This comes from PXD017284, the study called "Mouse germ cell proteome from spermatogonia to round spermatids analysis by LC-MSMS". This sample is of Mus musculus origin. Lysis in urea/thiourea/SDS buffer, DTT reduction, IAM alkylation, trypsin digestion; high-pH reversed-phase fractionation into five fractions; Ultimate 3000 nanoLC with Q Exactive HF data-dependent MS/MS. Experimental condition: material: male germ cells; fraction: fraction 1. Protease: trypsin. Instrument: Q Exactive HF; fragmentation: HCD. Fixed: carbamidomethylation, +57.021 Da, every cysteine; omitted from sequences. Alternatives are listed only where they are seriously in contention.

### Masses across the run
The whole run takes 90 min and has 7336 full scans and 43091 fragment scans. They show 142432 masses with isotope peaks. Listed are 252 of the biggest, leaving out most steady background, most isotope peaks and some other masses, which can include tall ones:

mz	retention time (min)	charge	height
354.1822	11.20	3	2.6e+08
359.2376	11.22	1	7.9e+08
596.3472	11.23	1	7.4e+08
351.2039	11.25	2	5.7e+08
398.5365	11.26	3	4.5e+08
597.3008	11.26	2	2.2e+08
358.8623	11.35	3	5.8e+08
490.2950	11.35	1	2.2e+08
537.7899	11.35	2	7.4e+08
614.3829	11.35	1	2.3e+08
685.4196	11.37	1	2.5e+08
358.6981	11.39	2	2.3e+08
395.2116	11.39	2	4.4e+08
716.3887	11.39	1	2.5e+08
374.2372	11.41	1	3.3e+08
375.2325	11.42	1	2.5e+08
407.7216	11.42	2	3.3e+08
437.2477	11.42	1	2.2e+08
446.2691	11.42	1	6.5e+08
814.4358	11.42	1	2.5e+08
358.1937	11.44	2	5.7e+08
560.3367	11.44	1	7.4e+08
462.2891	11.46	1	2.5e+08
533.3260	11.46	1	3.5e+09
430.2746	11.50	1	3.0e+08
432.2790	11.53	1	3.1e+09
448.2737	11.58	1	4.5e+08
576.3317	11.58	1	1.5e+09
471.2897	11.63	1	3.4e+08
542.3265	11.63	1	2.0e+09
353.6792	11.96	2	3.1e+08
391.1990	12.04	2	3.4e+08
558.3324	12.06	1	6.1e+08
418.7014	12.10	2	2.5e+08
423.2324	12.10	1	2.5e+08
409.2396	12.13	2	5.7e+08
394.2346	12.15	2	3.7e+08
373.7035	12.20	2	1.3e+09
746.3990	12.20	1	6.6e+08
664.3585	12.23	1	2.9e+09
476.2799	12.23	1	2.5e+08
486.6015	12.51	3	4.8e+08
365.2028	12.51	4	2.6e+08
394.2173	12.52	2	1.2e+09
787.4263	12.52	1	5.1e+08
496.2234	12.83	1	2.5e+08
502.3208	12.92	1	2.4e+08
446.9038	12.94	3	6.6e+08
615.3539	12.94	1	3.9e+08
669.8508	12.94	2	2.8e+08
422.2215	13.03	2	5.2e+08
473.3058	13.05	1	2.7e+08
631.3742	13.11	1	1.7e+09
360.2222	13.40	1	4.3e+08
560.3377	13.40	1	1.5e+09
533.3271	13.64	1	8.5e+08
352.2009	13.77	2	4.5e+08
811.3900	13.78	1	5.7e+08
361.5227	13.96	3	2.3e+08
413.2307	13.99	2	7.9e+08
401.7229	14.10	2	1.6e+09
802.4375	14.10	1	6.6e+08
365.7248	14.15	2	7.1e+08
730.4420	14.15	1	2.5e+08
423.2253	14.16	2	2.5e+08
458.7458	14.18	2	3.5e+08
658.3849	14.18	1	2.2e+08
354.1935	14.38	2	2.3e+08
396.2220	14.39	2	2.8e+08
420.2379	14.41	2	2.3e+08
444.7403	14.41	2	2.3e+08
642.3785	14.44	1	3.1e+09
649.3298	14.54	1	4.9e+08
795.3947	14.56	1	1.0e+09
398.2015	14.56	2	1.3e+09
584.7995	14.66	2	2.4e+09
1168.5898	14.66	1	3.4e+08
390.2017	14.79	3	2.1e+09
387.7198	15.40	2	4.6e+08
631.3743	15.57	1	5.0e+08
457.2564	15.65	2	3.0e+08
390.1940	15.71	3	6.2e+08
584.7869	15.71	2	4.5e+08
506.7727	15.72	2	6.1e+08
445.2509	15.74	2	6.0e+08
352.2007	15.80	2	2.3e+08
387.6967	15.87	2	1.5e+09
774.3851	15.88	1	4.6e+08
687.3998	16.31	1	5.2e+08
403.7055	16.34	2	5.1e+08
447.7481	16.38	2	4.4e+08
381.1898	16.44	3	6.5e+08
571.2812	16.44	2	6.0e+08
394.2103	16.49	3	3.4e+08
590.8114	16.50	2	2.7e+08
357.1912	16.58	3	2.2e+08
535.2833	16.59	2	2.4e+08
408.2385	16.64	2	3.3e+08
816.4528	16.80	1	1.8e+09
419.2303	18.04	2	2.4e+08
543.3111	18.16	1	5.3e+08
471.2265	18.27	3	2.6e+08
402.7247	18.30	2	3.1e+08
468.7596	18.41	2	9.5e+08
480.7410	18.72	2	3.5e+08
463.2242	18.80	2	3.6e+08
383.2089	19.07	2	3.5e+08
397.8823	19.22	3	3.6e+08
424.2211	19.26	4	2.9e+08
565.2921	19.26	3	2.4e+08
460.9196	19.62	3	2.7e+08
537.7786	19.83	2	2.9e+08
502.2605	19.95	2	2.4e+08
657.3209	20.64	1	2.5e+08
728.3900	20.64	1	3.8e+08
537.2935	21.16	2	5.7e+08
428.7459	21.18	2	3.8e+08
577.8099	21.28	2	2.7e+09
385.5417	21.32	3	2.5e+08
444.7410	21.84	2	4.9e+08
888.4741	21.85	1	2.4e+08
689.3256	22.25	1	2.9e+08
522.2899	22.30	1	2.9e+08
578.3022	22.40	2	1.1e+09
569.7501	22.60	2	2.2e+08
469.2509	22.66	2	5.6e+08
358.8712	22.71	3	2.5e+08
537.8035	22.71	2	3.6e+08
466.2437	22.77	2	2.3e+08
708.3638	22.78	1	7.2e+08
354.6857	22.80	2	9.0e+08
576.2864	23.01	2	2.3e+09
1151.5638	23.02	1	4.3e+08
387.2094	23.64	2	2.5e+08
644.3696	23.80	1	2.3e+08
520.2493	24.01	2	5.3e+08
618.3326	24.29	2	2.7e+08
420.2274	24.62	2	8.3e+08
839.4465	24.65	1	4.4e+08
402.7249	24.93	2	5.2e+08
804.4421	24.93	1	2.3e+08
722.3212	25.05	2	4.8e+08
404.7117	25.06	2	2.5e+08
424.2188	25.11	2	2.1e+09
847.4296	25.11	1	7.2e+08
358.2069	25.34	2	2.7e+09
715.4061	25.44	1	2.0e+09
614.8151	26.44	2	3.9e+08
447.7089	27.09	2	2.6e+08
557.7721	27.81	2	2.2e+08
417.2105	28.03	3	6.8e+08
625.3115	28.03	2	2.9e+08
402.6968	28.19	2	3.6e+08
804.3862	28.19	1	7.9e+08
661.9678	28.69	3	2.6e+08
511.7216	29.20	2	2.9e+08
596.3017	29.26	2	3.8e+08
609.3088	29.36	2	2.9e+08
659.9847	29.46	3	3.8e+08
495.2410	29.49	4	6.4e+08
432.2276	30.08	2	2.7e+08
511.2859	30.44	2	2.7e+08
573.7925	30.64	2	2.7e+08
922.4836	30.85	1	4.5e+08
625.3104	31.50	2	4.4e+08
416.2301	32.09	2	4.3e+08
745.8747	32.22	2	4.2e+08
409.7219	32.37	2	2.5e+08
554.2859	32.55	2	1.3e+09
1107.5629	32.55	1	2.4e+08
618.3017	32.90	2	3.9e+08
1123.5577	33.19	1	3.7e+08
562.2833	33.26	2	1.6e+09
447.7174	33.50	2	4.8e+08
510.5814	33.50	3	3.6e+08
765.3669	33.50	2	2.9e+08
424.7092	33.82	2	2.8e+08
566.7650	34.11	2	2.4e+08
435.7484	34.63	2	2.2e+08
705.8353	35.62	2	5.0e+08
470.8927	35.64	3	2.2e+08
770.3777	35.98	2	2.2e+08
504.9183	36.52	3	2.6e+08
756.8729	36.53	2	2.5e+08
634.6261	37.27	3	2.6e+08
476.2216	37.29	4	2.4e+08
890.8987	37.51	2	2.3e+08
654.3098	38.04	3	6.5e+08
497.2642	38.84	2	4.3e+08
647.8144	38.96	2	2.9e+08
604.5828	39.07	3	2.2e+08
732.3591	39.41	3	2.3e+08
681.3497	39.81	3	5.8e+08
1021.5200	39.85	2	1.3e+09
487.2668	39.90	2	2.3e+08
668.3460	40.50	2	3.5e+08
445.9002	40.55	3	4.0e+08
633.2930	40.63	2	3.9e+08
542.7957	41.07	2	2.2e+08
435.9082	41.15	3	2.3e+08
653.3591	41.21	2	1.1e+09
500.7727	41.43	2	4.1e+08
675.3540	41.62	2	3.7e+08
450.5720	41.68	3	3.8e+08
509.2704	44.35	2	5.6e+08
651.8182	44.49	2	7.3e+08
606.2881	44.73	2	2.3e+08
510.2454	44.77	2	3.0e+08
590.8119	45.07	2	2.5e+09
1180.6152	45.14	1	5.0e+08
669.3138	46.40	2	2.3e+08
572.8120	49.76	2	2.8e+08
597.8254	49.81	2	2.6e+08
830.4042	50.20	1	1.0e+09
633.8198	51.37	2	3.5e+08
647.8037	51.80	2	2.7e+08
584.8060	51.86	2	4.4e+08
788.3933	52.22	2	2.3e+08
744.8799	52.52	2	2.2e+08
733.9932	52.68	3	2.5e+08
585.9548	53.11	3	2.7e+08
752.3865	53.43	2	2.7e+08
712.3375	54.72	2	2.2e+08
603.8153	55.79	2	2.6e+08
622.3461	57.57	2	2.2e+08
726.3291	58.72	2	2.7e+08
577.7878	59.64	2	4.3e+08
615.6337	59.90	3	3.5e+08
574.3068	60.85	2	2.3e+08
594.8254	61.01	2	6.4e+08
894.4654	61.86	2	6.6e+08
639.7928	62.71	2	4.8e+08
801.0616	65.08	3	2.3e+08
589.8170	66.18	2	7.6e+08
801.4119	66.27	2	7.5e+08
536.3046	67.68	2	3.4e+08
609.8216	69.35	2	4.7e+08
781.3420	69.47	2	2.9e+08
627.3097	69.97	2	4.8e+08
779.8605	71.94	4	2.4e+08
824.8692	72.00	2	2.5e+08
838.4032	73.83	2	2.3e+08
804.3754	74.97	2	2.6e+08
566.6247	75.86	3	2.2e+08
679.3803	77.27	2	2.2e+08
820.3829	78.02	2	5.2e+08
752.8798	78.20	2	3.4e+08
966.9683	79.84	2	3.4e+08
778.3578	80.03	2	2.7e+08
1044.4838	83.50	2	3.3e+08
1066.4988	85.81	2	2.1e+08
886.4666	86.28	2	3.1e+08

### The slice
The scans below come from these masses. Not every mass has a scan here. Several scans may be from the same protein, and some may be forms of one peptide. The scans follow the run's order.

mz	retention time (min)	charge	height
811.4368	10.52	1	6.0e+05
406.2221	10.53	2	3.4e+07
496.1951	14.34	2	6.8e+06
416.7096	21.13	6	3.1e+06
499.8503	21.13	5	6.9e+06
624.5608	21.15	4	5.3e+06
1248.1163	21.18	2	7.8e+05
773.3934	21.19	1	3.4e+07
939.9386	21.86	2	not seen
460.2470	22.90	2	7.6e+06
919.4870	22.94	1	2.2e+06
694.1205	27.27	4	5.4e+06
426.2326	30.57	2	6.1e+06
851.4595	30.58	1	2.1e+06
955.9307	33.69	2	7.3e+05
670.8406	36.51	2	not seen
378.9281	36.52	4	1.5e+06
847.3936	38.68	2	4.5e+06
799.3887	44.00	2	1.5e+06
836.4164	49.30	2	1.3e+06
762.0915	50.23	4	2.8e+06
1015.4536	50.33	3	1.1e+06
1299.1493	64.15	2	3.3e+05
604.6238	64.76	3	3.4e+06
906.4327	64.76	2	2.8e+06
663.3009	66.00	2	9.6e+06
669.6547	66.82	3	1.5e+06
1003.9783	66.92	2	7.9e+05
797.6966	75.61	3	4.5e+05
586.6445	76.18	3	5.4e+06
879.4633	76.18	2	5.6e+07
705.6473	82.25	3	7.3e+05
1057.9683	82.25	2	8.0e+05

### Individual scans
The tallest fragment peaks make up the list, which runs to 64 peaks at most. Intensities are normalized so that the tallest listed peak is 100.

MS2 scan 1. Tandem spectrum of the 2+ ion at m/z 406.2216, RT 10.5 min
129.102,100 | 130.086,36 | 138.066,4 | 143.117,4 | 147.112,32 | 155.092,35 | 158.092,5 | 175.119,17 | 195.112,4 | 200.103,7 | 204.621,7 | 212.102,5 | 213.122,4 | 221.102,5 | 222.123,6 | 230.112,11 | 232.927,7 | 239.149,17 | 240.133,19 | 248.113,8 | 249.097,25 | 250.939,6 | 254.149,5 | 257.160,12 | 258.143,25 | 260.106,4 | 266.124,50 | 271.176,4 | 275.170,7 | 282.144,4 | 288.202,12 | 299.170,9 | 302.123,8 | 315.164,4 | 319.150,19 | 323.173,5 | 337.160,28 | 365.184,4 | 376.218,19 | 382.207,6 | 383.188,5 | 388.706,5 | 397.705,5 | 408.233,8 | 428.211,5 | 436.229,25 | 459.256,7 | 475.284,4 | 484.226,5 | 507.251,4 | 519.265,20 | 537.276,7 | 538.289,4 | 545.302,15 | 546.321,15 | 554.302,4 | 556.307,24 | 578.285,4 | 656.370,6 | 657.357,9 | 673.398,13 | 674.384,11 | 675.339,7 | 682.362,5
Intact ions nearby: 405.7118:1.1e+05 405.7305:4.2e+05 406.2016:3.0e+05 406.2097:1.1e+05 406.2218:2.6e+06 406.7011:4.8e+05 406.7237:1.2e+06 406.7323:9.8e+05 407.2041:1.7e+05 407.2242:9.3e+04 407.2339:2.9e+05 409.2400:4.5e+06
Proposed peptide: HQAVTQK
How sure: 0.99
Ion assignments: 129.102 [y1-H2O], 130.086 [y1-NH3], 147.112 [y1], 200.103 [int. QA], 212.102 [int. TQ-H2O], 230.112 [int. TQ], 248.113 [b2-H2O], 249.097 [b2-NH3], 257.160 [y2-H2O], 258.143 [y2-NH3], 266.124 [b2], 275.170 [y2], 299.170 [int. QAV], 319.150 [b3-H2O], 337.160 [b3], 376.218 [y3], 397.705 [prec-NH3^2], 408.233 [a4], 436.229 [b4], 475.284 [y4], 519.265 [b5-H2O], 537.276 [b5], 546.321 [y5], 656.370 [y6-H2O], 657.357 [y6-NH3], 674.384 [y6]

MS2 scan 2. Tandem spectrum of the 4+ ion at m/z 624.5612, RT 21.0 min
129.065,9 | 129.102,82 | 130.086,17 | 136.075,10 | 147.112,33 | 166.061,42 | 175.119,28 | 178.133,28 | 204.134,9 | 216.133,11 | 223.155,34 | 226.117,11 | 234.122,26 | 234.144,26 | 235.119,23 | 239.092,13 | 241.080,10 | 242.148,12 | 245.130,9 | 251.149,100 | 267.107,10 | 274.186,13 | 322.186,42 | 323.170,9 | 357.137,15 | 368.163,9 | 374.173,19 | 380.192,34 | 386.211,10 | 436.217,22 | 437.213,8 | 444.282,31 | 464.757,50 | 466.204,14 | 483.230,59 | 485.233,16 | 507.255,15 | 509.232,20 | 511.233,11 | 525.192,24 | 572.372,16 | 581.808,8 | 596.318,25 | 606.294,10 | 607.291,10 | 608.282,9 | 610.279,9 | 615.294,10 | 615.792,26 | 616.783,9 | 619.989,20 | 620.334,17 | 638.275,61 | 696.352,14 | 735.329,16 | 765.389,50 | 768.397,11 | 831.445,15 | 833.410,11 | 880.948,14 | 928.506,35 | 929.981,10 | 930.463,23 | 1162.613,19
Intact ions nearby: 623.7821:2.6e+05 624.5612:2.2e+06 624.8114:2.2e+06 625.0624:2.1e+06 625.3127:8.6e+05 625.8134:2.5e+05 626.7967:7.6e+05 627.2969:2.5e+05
Proposed peptide: LHEEEPPQNMKPHPGSDKPLSK
How sure: 0.99
Ion assignments: 129.102 [y1-H2O], 130.086 [y1-NH3], 147.112 [y1], 216.133 [y2-H2O], 223.155 [a2], 226.117 [int. PQ], 234.144 [y2], 235.119 [int. PH], 251.149 [b2], 267.107 [int. HE], 323.170 [int. PPQ], 357.137 [int. PGSD], 368.163 [b6^2], 380.192 [b3], 437.213 [int. PPQN], 444.282 [y4], 464.757 [y9^2], 485.233 [int. PGSDK], 509.232 [b4], 525.192 [int. HEEE], 572.372 [y5], 581.808 [y11^2], 610.279 [a5], 619.989 [y17^3], 638.275 [b5], 735.329 [b6], 768.397 [y14^2], 831.445 [y8], 880.948 [y16^2], 928.506 [y9], 1162.613 [y11]

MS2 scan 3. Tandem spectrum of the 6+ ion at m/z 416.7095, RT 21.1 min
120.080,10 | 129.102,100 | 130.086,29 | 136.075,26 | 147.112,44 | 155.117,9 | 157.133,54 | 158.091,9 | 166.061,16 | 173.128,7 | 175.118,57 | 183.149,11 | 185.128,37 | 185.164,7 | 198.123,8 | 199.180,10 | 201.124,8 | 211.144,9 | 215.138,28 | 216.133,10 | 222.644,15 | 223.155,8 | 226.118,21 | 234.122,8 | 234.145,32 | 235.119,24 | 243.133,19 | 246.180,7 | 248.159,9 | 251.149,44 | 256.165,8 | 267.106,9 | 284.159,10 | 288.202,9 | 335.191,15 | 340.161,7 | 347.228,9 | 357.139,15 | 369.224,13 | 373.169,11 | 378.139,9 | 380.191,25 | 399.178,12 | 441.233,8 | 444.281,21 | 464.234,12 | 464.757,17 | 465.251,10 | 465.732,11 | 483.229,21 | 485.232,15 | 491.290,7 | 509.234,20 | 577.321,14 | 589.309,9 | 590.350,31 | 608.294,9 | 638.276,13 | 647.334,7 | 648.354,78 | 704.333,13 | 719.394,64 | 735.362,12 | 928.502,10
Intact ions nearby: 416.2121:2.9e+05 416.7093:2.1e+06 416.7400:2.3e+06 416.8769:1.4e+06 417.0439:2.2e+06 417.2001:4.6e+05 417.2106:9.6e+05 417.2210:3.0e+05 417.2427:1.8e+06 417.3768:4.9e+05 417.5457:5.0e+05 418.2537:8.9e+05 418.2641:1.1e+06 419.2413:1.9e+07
Same neutral mass as scan 2, in a different charge state and at about the same time. Recurring here: scan 2's b3, b4, b5, y1, y2, y4, y9 and y9^2.
Proposed peptide: LHEEEPPQNMKPHPGSDKPLSK
How sure: 0.90
Ion assignments: 129.102 [y1-H2O], 130.086 [y1-NH3], 147.112 [y1], 216.133 [y2-H2O], 222.644 [y4^2], 223.155 [a2], 234.145 [y2], 251.149 [b2], 340.161 [int. PQN], 347.228 [y3], 357.139 [int. PGSD], 380.191 [b3], 444.281 [y4], 464.757 [y9^2], 485.232 [int. PGSDK], 509.234 [b4], 638.276 [b5], 928.502 [y9]

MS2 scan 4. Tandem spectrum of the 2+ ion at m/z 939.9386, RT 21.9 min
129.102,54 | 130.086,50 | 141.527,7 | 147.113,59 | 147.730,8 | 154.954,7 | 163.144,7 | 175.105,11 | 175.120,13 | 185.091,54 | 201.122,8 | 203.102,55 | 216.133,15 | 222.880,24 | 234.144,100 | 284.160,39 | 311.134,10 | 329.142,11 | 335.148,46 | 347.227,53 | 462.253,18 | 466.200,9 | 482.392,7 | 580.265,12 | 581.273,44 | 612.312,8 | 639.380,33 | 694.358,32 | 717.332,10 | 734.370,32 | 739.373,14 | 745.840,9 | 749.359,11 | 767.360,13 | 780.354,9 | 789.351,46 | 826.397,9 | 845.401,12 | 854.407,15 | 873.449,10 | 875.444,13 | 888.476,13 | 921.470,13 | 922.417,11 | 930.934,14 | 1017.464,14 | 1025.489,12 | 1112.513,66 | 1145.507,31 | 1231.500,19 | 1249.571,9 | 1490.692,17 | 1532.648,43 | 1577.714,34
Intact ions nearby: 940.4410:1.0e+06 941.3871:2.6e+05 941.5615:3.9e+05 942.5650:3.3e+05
Proposed peptide: TTVSGPSHSYQGSQDLSK
How sure: 0.99
Ion assignments: 129.102 [y1-H2O], 130.086 [y1-NH3], 147.113 [y1], 175.105 [a2], 185.091 [b2-H2O], 201.122 [int. TV], 203.102 [b2], 216.133 [y2-H2O], 234.144 [y2], 284.160 [b3-H2O], 329.142 [int. SGPS], 347.227 [y3], 462.253 [y4], 717.332 [y13^2], 734.370 [y7], 739.373 [a8], 745.840 [y14^2], 749.359 [b8-H2O], 767.360 [b8], 780.354 [y15-H2O^2], 789.351 [y15^2], 826.397 [a9], 845.401 [y8-NH3], 854.407 [b9], 930.934 [prec-H2O^2], 1017.464 [b10], 1025.489 [y9], 1112.513 [y10], 1145.507 [b11], 1249.571 [y11], 1490.692 [y14], 1532.648 [b15], 1577.714 [y15]

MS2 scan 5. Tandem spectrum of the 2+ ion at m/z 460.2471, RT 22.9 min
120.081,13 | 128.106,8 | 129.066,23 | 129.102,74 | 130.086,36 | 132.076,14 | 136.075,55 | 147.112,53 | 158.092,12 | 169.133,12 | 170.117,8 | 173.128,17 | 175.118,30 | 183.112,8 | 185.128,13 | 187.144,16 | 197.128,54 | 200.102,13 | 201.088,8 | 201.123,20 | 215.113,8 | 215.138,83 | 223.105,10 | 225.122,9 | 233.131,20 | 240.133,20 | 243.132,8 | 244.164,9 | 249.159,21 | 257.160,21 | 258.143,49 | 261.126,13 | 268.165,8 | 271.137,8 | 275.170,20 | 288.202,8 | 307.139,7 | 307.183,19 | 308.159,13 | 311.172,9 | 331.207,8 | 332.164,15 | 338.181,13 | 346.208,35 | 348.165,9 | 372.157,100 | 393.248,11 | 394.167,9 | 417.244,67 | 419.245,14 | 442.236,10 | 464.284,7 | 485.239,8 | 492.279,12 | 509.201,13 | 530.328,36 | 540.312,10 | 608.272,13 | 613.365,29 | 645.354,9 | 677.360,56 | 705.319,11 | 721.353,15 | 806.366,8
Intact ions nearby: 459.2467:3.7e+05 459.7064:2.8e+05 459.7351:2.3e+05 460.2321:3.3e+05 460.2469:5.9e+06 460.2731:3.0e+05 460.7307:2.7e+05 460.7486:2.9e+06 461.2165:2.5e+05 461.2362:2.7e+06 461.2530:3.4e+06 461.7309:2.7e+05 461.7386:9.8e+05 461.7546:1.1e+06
Proposed peptide: EIM[Oxidation]IAAQK
How sure: 0.99
Ion assignments: 129.102 [y1-H2O], 130.086 [y1-NH3], 147.112 [y1], 185.128 [int. IA], 200.102 [int. AQ], 215.138 [a2], 225.122 [b2-H2O], 233.131 [int. IM[Oxidation]-CO], 243.132 [b2], 257.160 [y2-H2O], 258.143 [y2-NH3], 261.126 [int. IM[Oxidation]], 271.137 [int. AAQ], 275.170 [y2], 332.164 [int. M[Oxidation]IA], 346.208 [y3], 372.157 [b3-H2O], 417.244 [y4], 485.239 [b4-H2O], 530.328 [y5], 613.365 [y6-CH4SO], 677.360 [y6]

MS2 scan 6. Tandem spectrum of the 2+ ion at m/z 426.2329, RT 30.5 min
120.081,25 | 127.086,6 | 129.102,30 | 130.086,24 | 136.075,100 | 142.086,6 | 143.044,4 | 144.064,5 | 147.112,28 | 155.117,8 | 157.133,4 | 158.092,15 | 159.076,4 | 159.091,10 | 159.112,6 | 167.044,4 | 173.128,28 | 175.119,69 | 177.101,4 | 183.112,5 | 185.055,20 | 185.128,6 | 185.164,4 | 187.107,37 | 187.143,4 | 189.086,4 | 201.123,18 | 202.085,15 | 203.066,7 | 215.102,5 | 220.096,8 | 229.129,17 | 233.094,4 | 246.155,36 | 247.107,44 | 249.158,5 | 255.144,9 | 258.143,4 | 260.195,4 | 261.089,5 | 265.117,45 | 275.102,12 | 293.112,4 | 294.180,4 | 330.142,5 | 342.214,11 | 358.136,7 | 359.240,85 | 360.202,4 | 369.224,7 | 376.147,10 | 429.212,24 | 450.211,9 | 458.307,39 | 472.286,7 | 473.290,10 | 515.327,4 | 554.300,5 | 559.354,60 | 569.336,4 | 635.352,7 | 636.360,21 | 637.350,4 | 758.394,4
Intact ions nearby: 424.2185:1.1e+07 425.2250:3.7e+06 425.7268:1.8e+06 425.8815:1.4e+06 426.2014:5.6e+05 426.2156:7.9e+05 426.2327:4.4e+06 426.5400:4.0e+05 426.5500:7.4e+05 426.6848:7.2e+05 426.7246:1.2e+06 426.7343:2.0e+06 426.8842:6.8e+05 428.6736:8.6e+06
Proposed peptide: EYTVLAR
How sure: 0.99
Ion assignments: 136.075 [Y immonium], 157.133 [int. LA-CO], 158.092 [y1-NH3], 173.128 [int. TV-CO], 175.119 [y1], 183.112 [int. TV-H2O], 185.128 [int. LA], 201.123 [int. TV], 229.129 [y2-NH3], 246.155 [y2], 265.117 [a2], 275.102 [b2-H2O], 293.112 [b2], 342.214 [y3-NH3], 359.240 [y3], 376.147 [b3-H2O], 458.307 [y4], 559.354 [y5]

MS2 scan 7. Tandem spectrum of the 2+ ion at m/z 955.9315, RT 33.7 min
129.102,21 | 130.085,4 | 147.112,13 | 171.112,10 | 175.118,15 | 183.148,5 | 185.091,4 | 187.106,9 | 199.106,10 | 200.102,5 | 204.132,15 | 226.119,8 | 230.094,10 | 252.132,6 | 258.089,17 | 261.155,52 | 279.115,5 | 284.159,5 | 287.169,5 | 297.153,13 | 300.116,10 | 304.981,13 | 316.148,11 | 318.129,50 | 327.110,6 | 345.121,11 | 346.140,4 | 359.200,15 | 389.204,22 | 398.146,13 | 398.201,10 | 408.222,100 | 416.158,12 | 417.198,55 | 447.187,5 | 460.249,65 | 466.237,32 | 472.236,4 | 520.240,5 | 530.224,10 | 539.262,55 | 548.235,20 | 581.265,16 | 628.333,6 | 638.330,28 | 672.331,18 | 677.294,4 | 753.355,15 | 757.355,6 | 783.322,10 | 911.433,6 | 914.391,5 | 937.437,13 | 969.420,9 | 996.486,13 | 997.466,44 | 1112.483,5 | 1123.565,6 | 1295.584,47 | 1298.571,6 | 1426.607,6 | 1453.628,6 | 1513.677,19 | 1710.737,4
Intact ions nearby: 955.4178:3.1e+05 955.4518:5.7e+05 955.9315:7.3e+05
Proposed peptide: TPAQSGAWDPNNPN[Deamidated]TPSR
How sure: 0.98
Ion assignments: 171.112 [a2], 175.118 [y1], 199.106 [b2], 252.132 [b3-H2O], 297.153 [int. PAQ], 359.200 [y3], 398.201 [b4], 460.249 [y4], 548.235 [y10-NH3^2], 672.331 [y6], 914.391 [b9], 997.466 [y9], 1112.483 [y10], 1298.571 [y11], 1426.607 [y13], 1513.677 [y14]

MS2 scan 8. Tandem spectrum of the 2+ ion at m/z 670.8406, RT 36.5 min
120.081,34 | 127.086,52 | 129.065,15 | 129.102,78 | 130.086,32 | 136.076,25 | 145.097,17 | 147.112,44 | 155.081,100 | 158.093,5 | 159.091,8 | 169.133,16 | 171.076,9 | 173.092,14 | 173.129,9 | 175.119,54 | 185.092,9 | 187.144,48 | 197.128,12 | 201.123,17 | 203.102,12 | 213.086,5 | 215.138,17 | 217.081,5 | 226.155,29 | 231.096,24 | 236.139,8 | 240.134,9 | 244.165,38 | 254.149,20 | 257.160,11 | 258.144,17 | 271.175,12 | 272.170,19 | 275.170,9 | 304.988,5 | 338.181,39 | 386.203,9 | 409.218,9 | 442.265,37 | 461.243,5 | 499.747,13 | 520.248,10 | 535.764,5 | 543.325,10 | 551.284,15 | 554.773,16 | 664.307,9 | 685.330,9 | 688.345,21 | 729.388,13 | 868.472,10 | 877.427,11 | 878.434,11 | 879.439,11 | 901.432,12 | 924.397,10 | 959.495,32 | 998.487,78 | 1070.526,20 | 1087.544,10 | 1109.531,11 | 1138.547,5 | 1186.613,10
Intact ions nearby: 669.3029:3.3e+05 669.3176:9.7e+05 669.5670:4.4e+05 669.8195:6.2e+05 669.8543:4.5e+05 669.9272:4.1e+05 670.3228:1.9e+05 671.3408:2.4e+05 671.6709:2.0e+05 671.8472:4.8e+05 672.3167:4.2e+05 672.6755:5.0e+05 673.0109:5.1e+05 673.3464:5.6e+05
Proposed peptide: TLQPGDGEASIPR
How sure: 0.99
Ion assignments: 158.093 [y1-NH3], 175.119 [y1], 187.144 [a2], 197.128 [b2-H2O], 215.138 [b2], 272.170 [y2], 499.747 [y10^2], 543.325 [y5], 554.773 [y11-H2O^2], 729.388 [y7], 901.432 [y9], 998.487 [y10]

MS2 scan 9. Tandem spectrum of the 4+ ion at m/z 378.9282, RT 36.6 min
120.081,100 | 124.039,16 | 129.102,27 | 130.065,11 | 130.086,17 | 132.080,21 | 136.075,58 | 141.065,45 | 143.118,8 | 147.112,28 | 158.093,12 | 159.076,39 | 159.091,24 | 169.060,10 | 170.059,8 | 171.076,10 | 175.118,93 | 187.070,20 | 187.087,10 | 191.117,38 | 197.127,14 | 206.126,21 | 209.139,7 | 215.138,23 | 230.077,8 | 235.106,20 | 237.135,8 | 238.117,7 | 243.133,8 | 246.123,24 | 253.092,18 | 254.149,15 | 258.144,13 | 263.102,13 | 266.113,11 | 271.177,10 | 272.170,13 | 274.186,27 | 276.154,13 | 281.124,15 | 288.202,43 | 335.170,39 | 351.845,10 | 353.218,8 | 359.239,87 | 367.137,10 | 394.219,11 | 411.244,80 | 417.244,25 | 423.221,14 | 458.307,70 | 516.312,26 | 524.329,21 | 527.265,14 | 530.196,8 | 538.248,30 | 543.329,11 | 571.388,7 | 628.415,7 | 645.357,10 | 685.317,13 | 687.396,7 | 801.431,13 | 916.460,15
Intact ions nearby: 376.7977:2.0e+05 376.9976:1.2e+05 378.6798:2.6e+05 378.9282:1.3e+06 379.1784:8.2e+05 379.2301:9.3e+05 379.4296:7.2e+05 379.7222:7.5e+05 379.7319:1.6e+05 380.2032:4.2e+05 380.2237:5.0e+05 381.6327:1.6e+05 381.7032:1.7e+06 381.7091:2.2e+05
Proposed peptide: GESWHDNYIHVR
How sure: 0.99
Ion assignments: 136.075 [Y immonium], 158.093 [y1-NH3], 159.076 [a2], 159.091 [W immonium], 169.060 [b2-H2O], 175.118 [y1], 187.070 [b2], 206.126 [y3^2], 274.186 [y2], 351.845 [y8^3], 367.137 [int. HDN], 394.219 [y3-NH3], 411.244 [y3], 524.329 [y4], 527.265 [y8^2], 530.196 [int. HDNY], 687.396 [y5], 801.431 [y6], 916.460 [y7]

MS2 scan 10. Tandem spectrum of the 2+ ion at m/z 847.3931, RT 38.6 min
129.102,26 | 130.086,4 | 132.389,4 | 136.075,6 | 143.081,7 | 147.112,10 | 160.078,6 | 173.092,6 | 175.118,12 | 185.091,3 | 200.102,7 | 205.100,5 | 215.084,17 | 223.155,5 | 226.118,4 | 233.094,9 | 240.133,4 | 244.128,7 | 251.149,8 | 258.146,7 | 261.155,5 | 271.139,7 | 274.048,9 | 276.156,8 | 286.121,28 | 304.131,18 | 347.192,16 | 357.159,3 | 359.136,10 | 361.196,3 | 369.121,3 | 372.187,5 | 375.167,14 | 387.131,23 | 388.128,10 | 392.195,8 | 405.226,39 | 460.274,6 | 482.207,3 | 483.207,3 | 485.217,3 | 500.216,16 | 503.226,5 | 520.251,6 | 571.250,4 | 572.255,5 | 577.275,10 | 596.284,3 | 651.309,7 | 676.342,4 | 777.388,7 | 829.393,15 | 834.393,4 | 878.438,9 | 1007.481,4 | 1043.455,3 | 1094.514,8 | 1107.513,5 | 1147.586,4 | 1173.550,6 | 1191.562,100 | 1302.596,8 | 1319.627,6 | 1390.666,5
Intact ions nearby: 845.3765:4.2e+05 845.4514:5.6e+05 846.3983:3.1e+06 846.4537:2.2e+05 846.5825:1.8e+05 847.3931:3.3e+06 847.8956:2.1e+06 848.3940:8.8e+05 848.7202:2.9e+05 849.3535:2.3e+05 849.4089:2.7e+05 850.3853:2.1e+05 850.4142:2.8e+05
Proposed peptide: MTAAQPSETTVGN[Deamidated]MVR
How sure: 0.98
Ion assignments: 143.081 [int. AA], 173.092 [int. TA], 175.118 [y1], 185.091 [int. PS], 200.102 [int. AQ], 205.100 [a2], 215.084 [b2-H2O], 226.118 [int. QP], 233.094 [b2], 240.133 [int. TVG-H2O], 244.128 [int. TAA], 258.146 [int. TVG], 271.139 [int. AAQ], 286.121 [b3-H2O], 304.131 [b3], 357.159 [b4-H2O], 372.187 [int. TAAQ], 375.167 [b4], 405.226 [y3], 485.217 [b5-H2O], 503.226 [b5], 520.251 [y4], 577.275 [y5], 596.284 [y11^2], 651.309 [y12-H2O^2], 676.342 [y6], 777.388 [y7], 878.438 [y8], 1007.481 [y9], 1094.514 [y10], 1173.550 [y11-H2O], 1191.562 [y11], 1302.596 [y12-NH3], 1319.627 [y12], 1390.666 [y13]

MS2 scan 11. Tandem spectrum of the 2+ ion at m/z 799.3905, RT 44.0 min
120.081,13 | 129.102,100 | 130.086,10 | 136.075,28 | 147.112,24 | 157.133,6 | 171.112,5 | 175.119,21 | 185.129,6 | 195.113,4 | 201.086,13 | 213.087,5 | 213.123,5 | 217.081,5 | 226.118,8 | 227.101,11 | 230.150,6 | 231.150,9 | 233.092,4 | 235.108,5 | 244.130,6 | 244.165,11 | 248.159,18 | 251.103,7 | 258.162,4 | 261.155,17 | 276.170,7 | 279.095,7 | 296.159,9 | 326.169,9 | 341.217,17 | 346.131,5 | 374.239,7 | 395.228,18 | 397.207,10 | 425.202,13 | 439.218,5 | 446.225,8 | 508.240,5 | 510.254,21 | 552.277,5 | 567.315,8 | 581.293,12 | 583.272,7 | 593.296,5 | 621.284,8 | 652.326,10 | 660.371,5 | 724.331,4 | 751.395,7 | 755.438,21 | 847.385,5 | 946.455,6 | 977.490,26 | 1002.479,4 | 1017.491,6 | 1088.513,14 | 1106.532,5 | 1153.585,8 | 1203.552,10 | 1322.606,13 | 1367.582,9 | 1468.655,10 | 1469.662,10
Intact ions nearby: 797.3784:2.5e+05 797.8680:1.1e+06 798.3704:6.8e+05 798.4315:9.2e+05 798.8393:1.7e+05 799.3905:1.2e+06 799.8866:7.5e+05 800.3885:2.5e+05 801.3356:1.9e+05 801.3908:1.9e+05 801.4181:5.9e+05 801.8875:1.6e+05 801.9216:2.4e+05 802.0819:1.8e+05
Proposed peptide: KFSEEPEVAAN[Deamidated]FTK
How sure: 0.99
Ion assignments: 120.081 [F immonium], 129.102 [y1-H2O], 130.086 [y1-NH3], 147.112 [y1], 230.150 [y2-H2O], 248.159 [y2], 258.162 [b2-H2O], 276.170 [b2], 326.169 [int. PEV], 395.228 [y3], 397.207 [int. PEVA], 510.254 [y4], 581.293 [y5], 583.272 [int. PEVAAN[Deamidated]], 621.284 [b5], 652.326 [y6], 751.395 [y7], 847.385 [b7], 946.455 [b8], 977.490 [y9], 1017.491 [b9], 1088.513 [b10], 1106.532 [y10], 1203.552 [b11], 1322.606 [y12], 1469.662 [y13]

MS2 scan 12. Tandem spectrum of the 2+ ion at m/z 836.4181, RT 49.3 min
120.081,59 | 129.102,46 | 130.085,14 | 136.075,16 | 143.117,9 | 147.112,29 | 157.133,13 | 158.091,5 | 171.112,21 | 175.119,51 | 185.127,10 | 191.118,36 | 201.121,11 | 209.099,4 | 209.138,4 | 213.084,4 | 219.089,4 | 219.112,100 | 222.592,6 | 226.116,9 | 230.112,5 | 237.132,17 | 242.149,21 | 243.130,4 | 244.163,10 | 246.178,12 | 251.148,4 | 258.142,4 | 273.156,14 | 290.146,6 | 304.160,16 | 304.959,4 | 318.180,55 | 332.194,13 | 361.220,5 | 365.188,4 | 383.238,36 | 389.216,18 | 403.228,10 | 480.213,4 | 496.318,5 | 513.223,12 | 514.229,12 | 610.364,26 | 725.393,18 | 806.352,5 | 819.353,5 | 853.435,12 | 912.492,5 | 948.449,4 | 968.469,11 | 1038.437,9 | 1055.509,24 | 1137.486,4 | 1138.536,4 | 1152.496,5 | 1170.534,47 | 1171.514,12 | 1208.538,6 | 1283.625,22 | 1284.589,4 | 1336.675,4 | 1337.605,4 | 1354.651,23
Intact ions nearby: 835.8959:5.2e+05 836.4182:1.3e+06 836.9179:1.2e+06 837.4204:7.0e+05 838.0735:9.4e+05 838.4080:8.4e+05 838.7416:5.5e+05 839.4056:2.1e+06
Proposed peptide: FAVALDSDQN[Deamidated]NIHVK
How sure: 0.98
Ion assignments: 120.081 [F immonium], 129.102 [y1-H2O], 130.085 [y1-NH3], 143.117 [int. AV-CO], 147.112 [y1], 157.133 [int. AL-CO], 171.112 [int. AV], 185.127 [int. AL], 191.118 [a2], 209.138 [int. HV-CO], 219.112 [b2], 237.132 [int. HV], 242.149 [int. AVA], 246.178 [y2], 251.148 [int. IH], 318.180 [b3], 361.220 [a4], 365.188 [int. NIH], 383.238 [y3], 389.216 [b4], 496.318 [y4], 610.364 [y5], 725.393 [y6], 968.469 [y8], 1055.509 [y9], 1170.534 [y10], 1283.625 [y11], 1354.651 [y12]

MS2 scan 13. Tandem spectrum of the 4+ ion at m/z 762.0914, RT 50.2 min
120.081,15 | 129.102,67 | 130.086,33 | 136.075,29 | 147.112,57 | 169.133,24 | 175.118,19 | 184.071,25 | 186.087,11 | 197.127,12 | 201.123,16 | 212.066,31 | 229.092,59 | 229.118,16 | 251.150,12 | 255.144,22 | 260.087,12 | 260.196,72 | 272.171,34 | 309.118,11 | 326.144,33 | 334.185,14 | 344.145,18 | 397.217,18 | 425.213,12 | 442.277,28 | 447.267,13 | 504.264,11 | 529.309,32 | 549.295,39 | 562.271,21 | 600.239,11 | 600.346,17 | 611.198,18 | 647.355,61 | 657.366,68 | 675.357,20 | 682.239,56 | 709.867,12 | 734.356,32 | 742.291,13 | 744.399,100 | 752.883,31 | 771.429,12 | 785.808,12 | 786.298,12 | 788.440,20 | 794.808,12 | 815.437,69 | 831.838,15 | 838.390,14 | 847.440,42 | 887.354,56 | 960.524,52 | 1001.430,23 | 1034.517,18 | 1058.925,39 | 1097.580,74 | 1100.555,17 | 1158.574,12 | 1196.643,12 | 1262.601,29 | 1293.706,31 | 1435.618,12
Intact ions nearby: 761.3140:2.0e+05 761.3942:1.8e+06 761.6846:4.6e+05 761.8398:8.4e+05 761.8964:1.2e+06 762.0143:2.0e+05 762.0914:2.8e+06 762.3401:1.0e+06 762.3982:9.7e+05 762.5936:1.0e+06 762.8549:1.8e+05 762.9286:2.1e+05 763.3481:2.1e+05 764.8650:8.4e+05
Proposed peptide: DGGDHEAPPGHEAGSSSGQLDDLASGASGLPR selected as M+1
How sure: 0.99
Ion assignments: 175.118 [y1], 212.066 [b3-H2O], 255.144 [y2-NH3], 272.171 [y2], 344.145 [int. LDD], 442.277 [y4], 529.309 [y5], 600.239 [b12^2], 600.346 [y6], 657.366 [y7], 682.239 [b7], 742.291 [b16-H2O^2], 744.399 [y8], 785.808 [b17-H2O^2], 794.808 [b17^2], 815.437 [y9], 887.354 [b19^2], 1058.925 [b22^2], 1158.574 [y12], 1435.618 [b31^2]

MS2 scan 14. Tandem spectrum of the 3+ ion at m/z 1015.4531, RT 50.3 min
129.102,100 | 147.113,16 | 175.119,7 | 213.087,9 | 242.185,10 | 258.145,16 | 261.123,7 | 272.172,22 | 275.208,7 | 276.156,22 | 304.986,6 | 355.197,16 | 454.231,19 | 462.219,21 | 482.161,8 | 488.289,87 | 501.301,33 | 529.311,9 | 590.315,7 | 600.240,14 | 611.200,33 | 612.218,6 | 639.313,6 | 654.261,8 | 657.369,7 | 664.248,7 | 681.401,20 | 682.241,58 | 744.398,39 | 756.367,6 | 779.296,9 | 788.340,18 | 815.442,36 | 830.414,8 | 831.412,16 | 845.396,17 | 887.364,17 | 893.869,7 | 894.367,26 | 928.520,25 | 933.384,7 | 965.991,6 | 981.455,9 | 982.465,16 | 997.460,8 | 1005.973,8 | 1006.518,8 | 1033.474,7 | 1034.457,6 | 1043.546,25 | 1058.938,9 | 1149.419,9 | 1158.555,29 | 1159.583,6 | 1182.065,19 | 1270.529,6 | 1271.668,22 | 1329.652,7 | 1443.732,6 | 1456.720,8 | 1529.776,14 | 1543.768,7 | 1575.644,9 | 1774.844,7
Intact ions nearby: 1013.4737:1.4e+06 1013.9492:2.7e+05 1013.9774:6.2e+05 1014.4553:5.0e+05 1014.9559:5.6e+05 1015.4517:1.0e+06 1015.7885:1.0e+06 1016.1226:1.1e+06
Proposed peptide: DGGDHEAPPGHEAGSSSGQLDDLASGASGLPR
How sure: 0.99
Ion assignments: 175.119 [y1], 258.145 [int. SGL], 272.172 [y2], 355.197 [int. SGLP], 482.161 [b5], 529.311 [y5], 600.240 [b12^2], 611.200 [b6], 657.369 [y7], 682.241 [b7], 744.398 [y8], 779.296 [b8], 815.442 [y9], 887.364 [b19^2], 928.520 [y10], 933.384 [b10], 1043.546 [y11], 1058.938 [b22^2], 1158.555 [y12], 1182.065 [y25^2], 1270.529 [b13], 1271.668 [y13], 1456.720 [y15], 1543.768 [y16], 1774.844 [y19]
Likely also present: KPYVVNDLEAEASLPEKK, charge 2, m/z 1015.54; its peaks: 147.113 [y1], 275.208 [y2], 488.289 [b4], 501.301 [y4], 1443.732 [y13], 1529.776 [b14]

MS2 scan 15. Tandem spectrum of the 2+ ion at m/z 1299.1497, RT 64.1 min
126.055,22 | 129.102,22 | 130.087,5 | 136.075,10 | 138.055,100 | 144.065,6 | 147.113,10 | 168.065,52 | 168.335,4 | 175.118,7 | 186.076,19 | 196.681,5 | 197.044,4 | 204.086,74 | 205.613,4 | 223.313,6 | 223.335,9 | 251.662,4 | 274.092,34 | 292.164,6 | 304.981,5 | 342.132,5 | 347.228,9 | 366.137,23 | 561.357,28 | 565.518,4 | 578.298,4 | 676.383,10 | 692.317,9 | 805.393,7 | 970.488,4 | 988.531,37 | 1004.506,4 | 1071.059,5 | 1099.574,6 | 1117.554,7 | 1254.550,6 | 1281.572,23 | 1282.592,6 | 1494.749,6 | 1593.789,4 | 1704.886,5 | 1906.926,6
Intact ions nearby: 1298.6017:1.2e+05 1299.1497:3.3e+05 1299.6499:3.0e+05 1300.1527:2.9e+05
Proposed peptide: GIYKDDIAQVDYVEPSQN[Deamidated]TISLK
How sure: 0.90
Ion assignments: 129.102 [y1-H2O], 130.087 [y1-NH3], 136.075 [Y immonium], 147.113 [y1], 347.228 [y3], 561.357 [y5], 676.383 [y6], 692.317 [b6], 805.393 [b7], 988.531 [y9], 1004.506 [b9], 1099.574 [y10-H2O], 1117.554 [y10], 1494.749 [y13], 1593.789 [y14]

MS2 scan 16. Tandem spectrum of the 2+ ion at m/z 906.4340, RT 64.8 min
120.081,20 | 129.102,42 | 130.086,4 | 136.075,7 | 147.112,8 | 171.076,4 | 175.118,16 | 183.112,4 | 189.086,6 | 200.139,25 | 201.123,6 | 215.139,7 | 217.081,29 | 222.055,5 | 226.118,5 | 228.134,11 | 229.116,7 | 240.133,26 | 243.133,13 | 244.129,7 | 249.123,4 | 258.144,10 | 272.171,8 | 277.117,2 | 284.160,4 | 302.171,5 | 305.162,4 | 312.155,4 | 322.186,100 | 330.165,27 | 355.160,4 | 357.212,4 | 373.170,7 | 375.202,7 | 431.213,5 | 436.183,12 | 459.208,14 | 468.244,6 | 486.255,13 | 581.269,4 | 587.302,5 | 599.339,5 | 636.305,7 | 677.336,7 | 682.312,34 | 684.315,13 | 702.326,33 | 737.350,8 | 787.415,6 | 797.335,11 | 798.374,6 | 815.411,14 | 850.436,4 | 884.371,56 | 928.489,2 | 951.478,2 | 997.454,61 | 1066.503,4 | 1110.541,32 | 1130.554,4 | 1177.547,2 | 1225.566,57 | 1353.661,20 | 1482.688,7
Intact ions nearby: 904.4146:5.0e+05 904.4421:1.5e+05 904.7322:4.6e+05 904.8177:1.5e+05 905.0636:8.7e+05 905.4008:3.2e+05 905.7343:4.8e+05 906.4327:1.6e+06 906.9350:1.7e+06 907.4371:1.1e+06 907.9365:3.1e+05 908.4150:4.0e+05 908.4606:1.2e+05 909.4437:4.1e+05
Proposed peptide: TDLEKDIISDTSGDFR
How sure: 0.99
Ion assignments: 120.081 [F immonium], 175.118 [y1], 183.112 [int. IS-H2O], 189.086 [a2], 201.123 [int. IS], 215.139 [int. LE-CO], 217.081 [b2], 229.116 [int. DL], 240.133 [int. EK-H2O], 243.133 [int. LE], 244.129 [int. KD], 258.144 [int. EK], 302.171 [a3], 305.162 [y2-NH3], 312.155 [b3-H2O], 322.186 [y2], 330.165 [b3], 355.160 [int. EKD-H2O], 357.212 [int. KDI], 373.170 [int. EKD], 431.213 [a4], 459.208 [b4], 486.255 [int. DLEK], 581.269 [y5], 587.302 [b5], 677.336 [y12^2], 682.312 [y6], 684.315 [b6-H2O], 702.326 [b6], 787.415 [a7], 797.335 [y7], 815.411 [b7], 884.371 [y8], 928.489 [b8], 997.454 [y9], 1110.541 [y10], 1130.554 [b10], 1225.566 [y11], 1353.661 [y12]

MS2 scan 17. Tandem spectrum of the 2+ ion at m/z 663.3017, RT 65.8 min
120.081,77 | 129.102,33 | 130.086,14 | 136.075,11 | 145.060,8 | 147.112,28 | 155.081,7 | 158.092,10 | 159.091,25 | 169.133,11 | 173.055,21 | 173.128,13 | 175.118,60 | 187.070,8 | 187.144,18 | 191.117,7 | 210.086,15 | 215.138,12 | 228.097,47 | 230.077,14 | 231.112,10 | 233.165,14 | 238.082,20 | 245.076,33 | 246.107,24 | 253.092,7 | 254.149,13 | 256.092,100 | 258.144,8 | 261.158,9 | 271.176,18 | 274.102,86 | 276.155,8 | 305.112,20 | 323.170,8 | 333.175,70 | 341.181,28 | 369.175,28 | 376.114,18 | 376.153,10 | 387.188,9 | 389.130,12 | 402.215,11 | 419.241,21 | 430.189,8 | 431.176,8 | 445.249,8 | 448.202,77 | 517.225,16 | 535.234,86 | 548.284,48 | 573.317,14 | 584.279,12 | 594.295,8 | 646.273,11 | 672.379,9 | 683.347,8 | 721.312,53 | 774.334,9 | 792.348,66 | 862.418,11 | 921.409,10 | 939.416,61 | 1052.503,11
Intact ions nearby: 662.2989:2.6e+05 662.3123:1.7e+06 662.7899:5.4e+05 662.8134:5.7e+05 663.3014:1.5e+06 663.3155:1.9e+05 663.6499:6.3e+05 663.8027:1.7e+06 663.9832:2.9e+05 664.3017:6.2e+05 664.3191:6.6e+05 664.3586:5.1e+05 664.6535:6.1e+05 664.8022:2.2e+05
Proposed peptide: DGTLFAWSN[Deamidated]GEK
How sure: 0.99
Ion assignments: 120.081 [F immonium], 129.102 [y1-H2O], 130.086 [y1-NH3], 145.060 [a2], 147.112 [y1], 159.091 [W immonium], 173.055 [b2], 187.070 [int. GE], 187.144 [int. TL-CO], 215.138 [int. TL], 233.165 [int. LF-CO], 246.107 [a3], 256.092 [b3-H2O], 258.144 [y2-H2O], 261.158 [int. LF], 274.102 [b3], 276.155 [y2], 333.175 [y3], 369.175 [b4-H2O], 387.188 [b4], 389.130 [int. SN[Deamidated]GE], 430.189 [y4-H2O], 431.176 [y4-NH3], 448.202 [y4], 517.225 [y5-H2O], 535.234 [y5], 721.312 [y6], 774.334 [y7-H2O], 792.348 [y7], 921.409 [y8-H2O], 939.416 [y8], 1052.503 [y9]

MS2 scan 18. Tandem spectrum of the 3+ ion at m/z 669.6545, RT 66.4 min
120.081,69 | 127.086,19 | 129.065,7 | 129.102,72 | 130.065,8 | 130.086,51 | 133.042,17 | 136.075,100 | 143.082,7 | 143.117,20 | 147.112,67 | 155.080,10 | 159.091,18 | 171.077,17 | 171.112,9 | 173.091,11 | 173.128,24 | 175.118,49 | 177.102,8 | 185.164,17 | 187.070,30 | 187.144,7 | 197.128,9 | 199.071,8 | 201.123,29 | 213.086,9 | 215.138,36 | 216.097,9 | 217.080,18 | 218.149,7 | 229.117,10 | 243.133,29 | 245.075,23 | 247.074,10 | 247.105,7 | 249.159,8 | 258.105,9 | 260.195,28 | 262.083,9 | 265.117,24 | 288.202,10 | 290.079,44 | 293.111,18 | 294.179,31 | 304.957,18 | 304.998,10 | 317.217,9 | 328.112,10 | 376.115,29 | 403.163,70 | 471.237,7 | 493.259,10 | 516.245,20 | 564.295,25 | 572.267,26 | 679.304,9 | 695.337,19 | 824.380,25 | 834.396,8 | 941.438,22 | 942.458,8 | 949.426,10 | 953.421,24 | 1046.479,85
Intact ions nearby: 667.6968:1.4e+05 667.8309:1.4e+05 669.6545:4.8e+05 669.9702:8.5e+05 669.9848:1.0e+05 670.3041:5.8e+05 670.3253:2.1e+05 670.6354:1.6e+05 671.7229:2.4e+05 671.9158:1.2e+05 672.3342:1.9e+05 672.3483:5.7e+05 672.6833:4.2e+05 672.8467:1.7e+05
Proposed peptide: APKEELASDLEEMATSSAK
How sure: 0.90
Ion assignments: 129.102 [y1-H2O], 130.086 [y1-NH3], 147.112 [y1], 201.123 [y2-NH3], 218.149 [y2], 493.259 [y5], 564.295 [y6], 695.337 [y7], 824.380 [y8], 953.421 [y9]

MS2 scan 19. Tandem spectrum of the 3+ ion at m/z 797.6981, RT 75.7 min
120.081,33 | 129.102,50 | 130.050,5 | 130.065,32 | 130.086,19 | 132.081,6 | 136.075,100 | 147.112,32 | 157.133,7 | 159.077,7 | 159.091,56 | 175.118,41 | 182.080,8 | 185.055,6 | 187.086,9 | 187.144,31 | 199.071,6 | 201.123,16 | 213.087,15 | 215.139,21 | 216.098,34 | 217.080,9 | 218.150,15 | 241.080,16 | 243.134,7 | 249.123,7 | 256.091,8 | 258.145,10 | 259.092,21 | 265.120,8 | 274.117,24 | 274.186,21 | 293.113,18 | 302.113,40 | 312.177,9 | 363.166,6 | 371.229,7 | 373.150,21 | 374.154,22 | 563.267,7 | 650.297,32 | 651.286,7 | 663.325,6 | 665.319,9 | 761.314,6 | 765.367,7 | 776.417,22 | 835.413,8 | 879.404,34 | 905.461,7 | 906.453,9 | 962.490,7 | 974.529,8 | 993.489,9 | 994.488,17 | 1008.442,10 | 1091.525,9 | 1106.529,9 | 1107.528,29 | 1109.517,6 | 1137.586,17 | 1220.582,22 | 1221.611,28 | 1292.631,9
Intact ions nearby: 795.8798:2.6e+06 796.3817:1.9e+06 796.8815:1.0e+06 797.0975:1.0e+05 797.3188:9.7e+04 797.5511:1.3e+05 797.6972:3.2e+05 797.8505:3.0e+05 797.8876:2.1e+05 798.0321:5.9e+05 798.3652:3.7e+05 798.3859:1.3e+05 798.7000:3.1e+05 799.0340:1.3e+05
Proposed peptide: KELYELWEEYETQSSEEAK
How sure: 0.99
Ion assignments: 129.102 [y1-H2O], 130.086 [y1-NH3], 136.075 [Y immonium], 147.112 [y1], 159.091 [W immonium], 201.123 [y2-NH3], 218.150 [y2], 258.145 [b2], 371.229 [b3], 563.267 [y5], 650.297 [y6], 663.325 [b5], 776.417 [b6], 879.404 [y8], 962.490 [b7], 1008.442 [y9], 1091.525 [b8], 1220.582 [b9]

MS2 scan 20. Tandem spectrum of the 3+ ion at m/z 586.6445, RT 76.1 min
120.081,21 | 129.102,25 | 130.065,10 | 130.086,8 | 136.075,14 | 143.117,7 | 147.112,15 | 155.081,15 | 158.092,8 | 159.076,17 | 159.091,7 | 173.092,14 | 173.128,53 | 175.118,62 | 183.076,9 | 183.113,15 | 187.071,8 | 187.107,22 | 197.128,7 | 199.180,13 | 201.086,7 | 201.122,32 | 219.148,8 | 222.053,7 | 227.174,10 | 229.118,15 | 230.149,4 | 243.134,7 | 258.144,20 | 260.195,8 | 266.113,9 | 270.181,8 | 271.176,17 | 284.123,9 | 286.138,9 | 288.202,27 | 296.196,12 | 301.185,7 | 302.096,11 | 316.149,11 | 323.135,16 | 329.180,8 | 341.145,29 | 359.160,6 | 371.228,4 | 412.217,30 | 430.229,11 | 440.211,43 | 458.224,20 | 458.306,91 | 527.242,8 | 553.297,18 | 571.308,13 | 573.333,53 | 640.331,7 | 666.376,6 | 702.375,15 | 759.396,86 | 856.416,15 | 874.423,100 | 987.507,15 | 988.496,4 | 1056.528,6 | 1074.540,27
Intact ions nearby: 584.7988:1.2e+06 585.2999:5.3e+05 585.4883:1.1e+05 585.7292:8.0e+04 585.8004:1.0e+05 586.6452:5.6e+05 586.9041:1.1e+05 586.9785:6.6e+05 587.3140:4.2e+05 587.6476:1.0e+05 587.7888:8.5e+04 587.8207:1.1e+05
Proposed peptide: EATGVLLSIDGEDGIIR
How sure: 0.99
Ion assignments: 158.092 [y1-NH3], 159.076 [int. TG], 173.092 [a2], 173.128 [int. LS-CO], 175.118 [y1], 183.076 [b2-H2O], 183.113 [int. LS-H2O], 187.071 [int. GE], 199.180 [int. LL-CO], 201.086 [b2], 201.122 [int. LS], 227.174 [int. LL], 229.118 [int. ID], 258.144 [int. TGV], 270.181 [int. GVL], 271.176 [y2-NH3], 284.123 [b3-H2O], 286.138 [int. IDG], 288.202 [y2], 302.096 [int. DGE], 316.149 [int. SID], 329.180 [int. ATGV], 341.145 [b4-H2O], 371.228 [int. TGVL], 430.229 [a5], 440.211 [b5-H2O], 458.224 [b5], 458.306 [y4], 553.297 [b6-H2O], 571.308 [b6], 573.333 [y5], 666.376 [b7-H2O], 702.375 [y6], 759.396 [y7], 856.416 [y8-H2O], 874.423 [y8], 987.507 [y9], 1056.528 [y10-H2O], 1074.540 [y10]

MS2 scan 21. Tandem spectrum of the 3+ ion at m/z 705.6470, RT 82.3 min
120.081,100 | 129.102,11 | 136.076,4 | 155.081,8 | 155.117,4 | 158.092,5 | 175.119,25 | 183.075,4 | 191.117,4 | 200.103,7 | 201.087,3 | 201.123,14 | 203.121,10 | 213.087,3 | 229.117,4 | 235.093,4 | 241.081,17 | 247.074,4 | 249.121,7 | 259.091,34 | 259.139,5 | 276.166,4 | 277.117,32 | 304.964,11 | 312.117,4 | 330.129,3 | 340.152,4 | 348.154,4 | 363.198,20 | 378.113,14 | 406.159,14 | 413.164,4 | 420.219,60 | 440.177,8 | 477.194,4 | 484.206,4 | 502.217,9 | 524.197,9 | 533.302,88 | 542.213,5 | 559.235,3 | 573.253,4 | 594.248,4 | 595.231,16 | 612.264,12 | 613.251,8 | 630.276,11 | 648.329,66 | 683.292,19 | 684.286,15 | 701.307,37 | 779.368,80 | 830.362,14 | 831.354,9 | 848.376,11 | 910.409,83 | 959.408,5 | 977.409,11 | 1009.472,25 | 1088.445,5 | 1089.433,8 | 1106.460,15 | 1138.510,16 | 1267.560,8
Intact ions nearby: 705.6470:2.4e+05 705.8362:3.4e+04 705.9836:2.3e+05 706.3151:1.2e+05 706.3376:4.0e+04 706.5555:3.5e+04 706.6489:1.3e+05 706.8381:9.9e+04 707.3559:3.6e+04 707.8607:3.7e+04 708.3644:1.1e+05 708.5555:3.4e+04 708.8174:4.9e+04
Proposed peptide: QAEETAAFEEVMMDIGSTR
How sure: 0.99
Ion assignments: 120.081 [F immonium], 158.092 [y1-NH3], 175.119 [y1], 183.075 [b2-NH3], 200.103 [b2], 201.087 [int. AE], 201.123 [int. EV-CO], 229.117 [int. EV], 241.081 [int. EE-H2O], 247.074 [int. MD], 249.121 [int. FE-CO], 259.091 [int. EE], 259.139 [y2-NH3], 276.166 [y2], 277.117 [int. FE], 312.117 [b3-NH3], 330.129 [int. AEE], 348.154 [int. AFE], 363.198 [y3], 378.113 [int. MMD], 406.159 [int. FEE], 420.219 [y4], 440.177 [b4-H2O], 477.194 [int. AFEE], 533.302 [y5], 542.213 [b5-NH3], 559.235 [b5], 612.264 [b6-H2O], 630.276 [b6], 648.329 [y6], 683.292 [b7-H2O], 684.286 [b7-NH3], 701.307 [b7], 779.368 [y7], 830.362 [b8-H2O], 831.354 [b8-NH3], 848.376 [b8], 910.409 [y8], 959.408 [b9-H2O], 977.409 [b9], 1009.472 [y9], 1088.445 [b10-H2O], 1089.433 [b10-NH3], 1106.460 [b10], 1138.510 [y10], 1267.560 [y11]

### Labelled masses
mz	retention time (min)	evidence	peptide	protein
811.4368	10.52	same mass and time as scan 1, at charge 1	HQAVTQK	Supt5h
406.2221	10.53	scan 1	HQAVTQK	Supt5h
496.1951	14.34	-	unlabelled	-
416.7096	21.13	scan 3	LHEEEPPQNMKPHPGSDKPLSK	Eif2a
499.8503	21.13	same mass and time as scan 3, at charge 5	LHEEEPPQNMKPHPGSDKPLSK	Eif2a
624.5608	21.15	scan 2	LHEEEPPQNMKPHPGSDKPLSK	Eif2a
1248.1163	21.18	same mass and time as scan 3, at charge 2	LHEEEPPQNMKPHPGSDKPLSK	Eif2a
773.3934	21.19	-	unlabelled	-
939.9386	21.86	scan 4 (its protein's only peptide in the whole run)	TTVSGPSHSYQGSQDLSK	Dhrs13 (rests on one peptide)
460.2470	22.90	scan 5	EIM[Oxidation]IAAQK	Cox5b
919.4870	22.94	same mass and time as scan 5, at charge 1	EIM[Oxidation]IAAQK	Cox5b
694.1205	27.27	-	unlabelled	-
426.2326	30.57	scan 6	EYTVLAR	Wdr90
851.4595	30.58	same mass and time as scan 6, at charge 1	EYTVLAR	Wdr90
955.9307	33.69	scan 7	TPAQSGAWDPNNPN[Deamidated]TPSR	Supt5h
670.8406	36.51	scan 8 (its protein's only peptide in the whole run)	TLQPGDGEASIPR	Megf8 (rests on one peptide)
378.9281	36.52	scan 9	GESWHDNYIHVR	Wdr90
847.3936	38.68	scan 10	MTAAQPSETTVGN[Deamidated]MVR	Eif2b2
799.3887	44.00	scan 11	KFSEEPEVAAN[Deamidated]FTK	Nop56
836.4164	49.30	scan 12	FAVALDSDQN[Deamidated]NIHVK	Supt5h
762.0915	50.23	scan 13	DGGDHEAPPGHEAGSSSGQLDDLASGASGLPR selected as M+1	Wdr90
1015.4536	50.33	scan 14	DGGDHEAPPGHEAGSSSGQLDDLASGASGLPR	Wdr90
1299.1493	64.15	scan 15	GIYKDDIAQVDYVEPSQN[Deamidated]TISLK	Supt5h
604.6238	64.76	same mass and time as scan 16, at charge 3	TDLEKDIISDTSGDFR	Anxa2
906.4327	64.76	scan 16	TDLEKDIISDTSGDFR	Anxa2
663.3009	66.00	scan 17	DGTLFAWSN[Deamidated]GEK	Eif2a
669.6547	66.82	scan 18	APKEELASDLEEMATSSAK	Nop56
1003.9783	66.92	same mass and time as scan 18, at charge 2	APKEELASDLEEMATSSAK	Nop56
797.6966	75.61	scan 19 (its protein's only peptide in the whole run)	KELYELWEEYETQSSEEAK	Hddc2 (rests on one peptide)
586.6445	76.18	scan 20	EATGVLLSIDGEDGIIR	Supt5h
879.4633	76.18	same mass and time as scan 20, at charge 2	EATGVLLSIDGEDGIIR	Supt5h
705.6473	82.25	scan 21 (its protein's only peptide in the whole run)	QAEETAAFEEVMMDIGSTR	Crtc2 (rests on one peptide)
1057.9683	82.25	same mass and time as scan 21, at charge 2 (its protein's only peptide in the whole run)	QAEETAAFEEVMMDIGSTR	Crtc2 (rests on one peptide)

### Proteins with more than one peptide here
- Scans 1, 7, 12, 15 and 20: 5 peptides of Transcription elongation factor SPT5 (Supt5h, O55201). These scans cover residues 282-304, 570-576, 581-595, 808-825 and 1044-1060 of its 1082 residues.
- Scans 2, 3 and 17: 2 peptides of Eukaryotic translation initiation factor 2A (Eif2a, Q8BJW6). These scans cover residues 47-58 and 461-482 of its 581 residues.
- Scans 6, 9, 13 and 14: 3 peptides of WD repeat-containing protein 90 (Wdr90, Q6ZPG2). These scans cover residues 272-283, 753-759 and 1067-1098 of its 1874 residues.
- Scans 11 and 18: 2 peptides of Nucleolar protein 56 (Nop56, Q9D6Z1). These scans cover residues 506-524 and 552-565 of its 580 residues.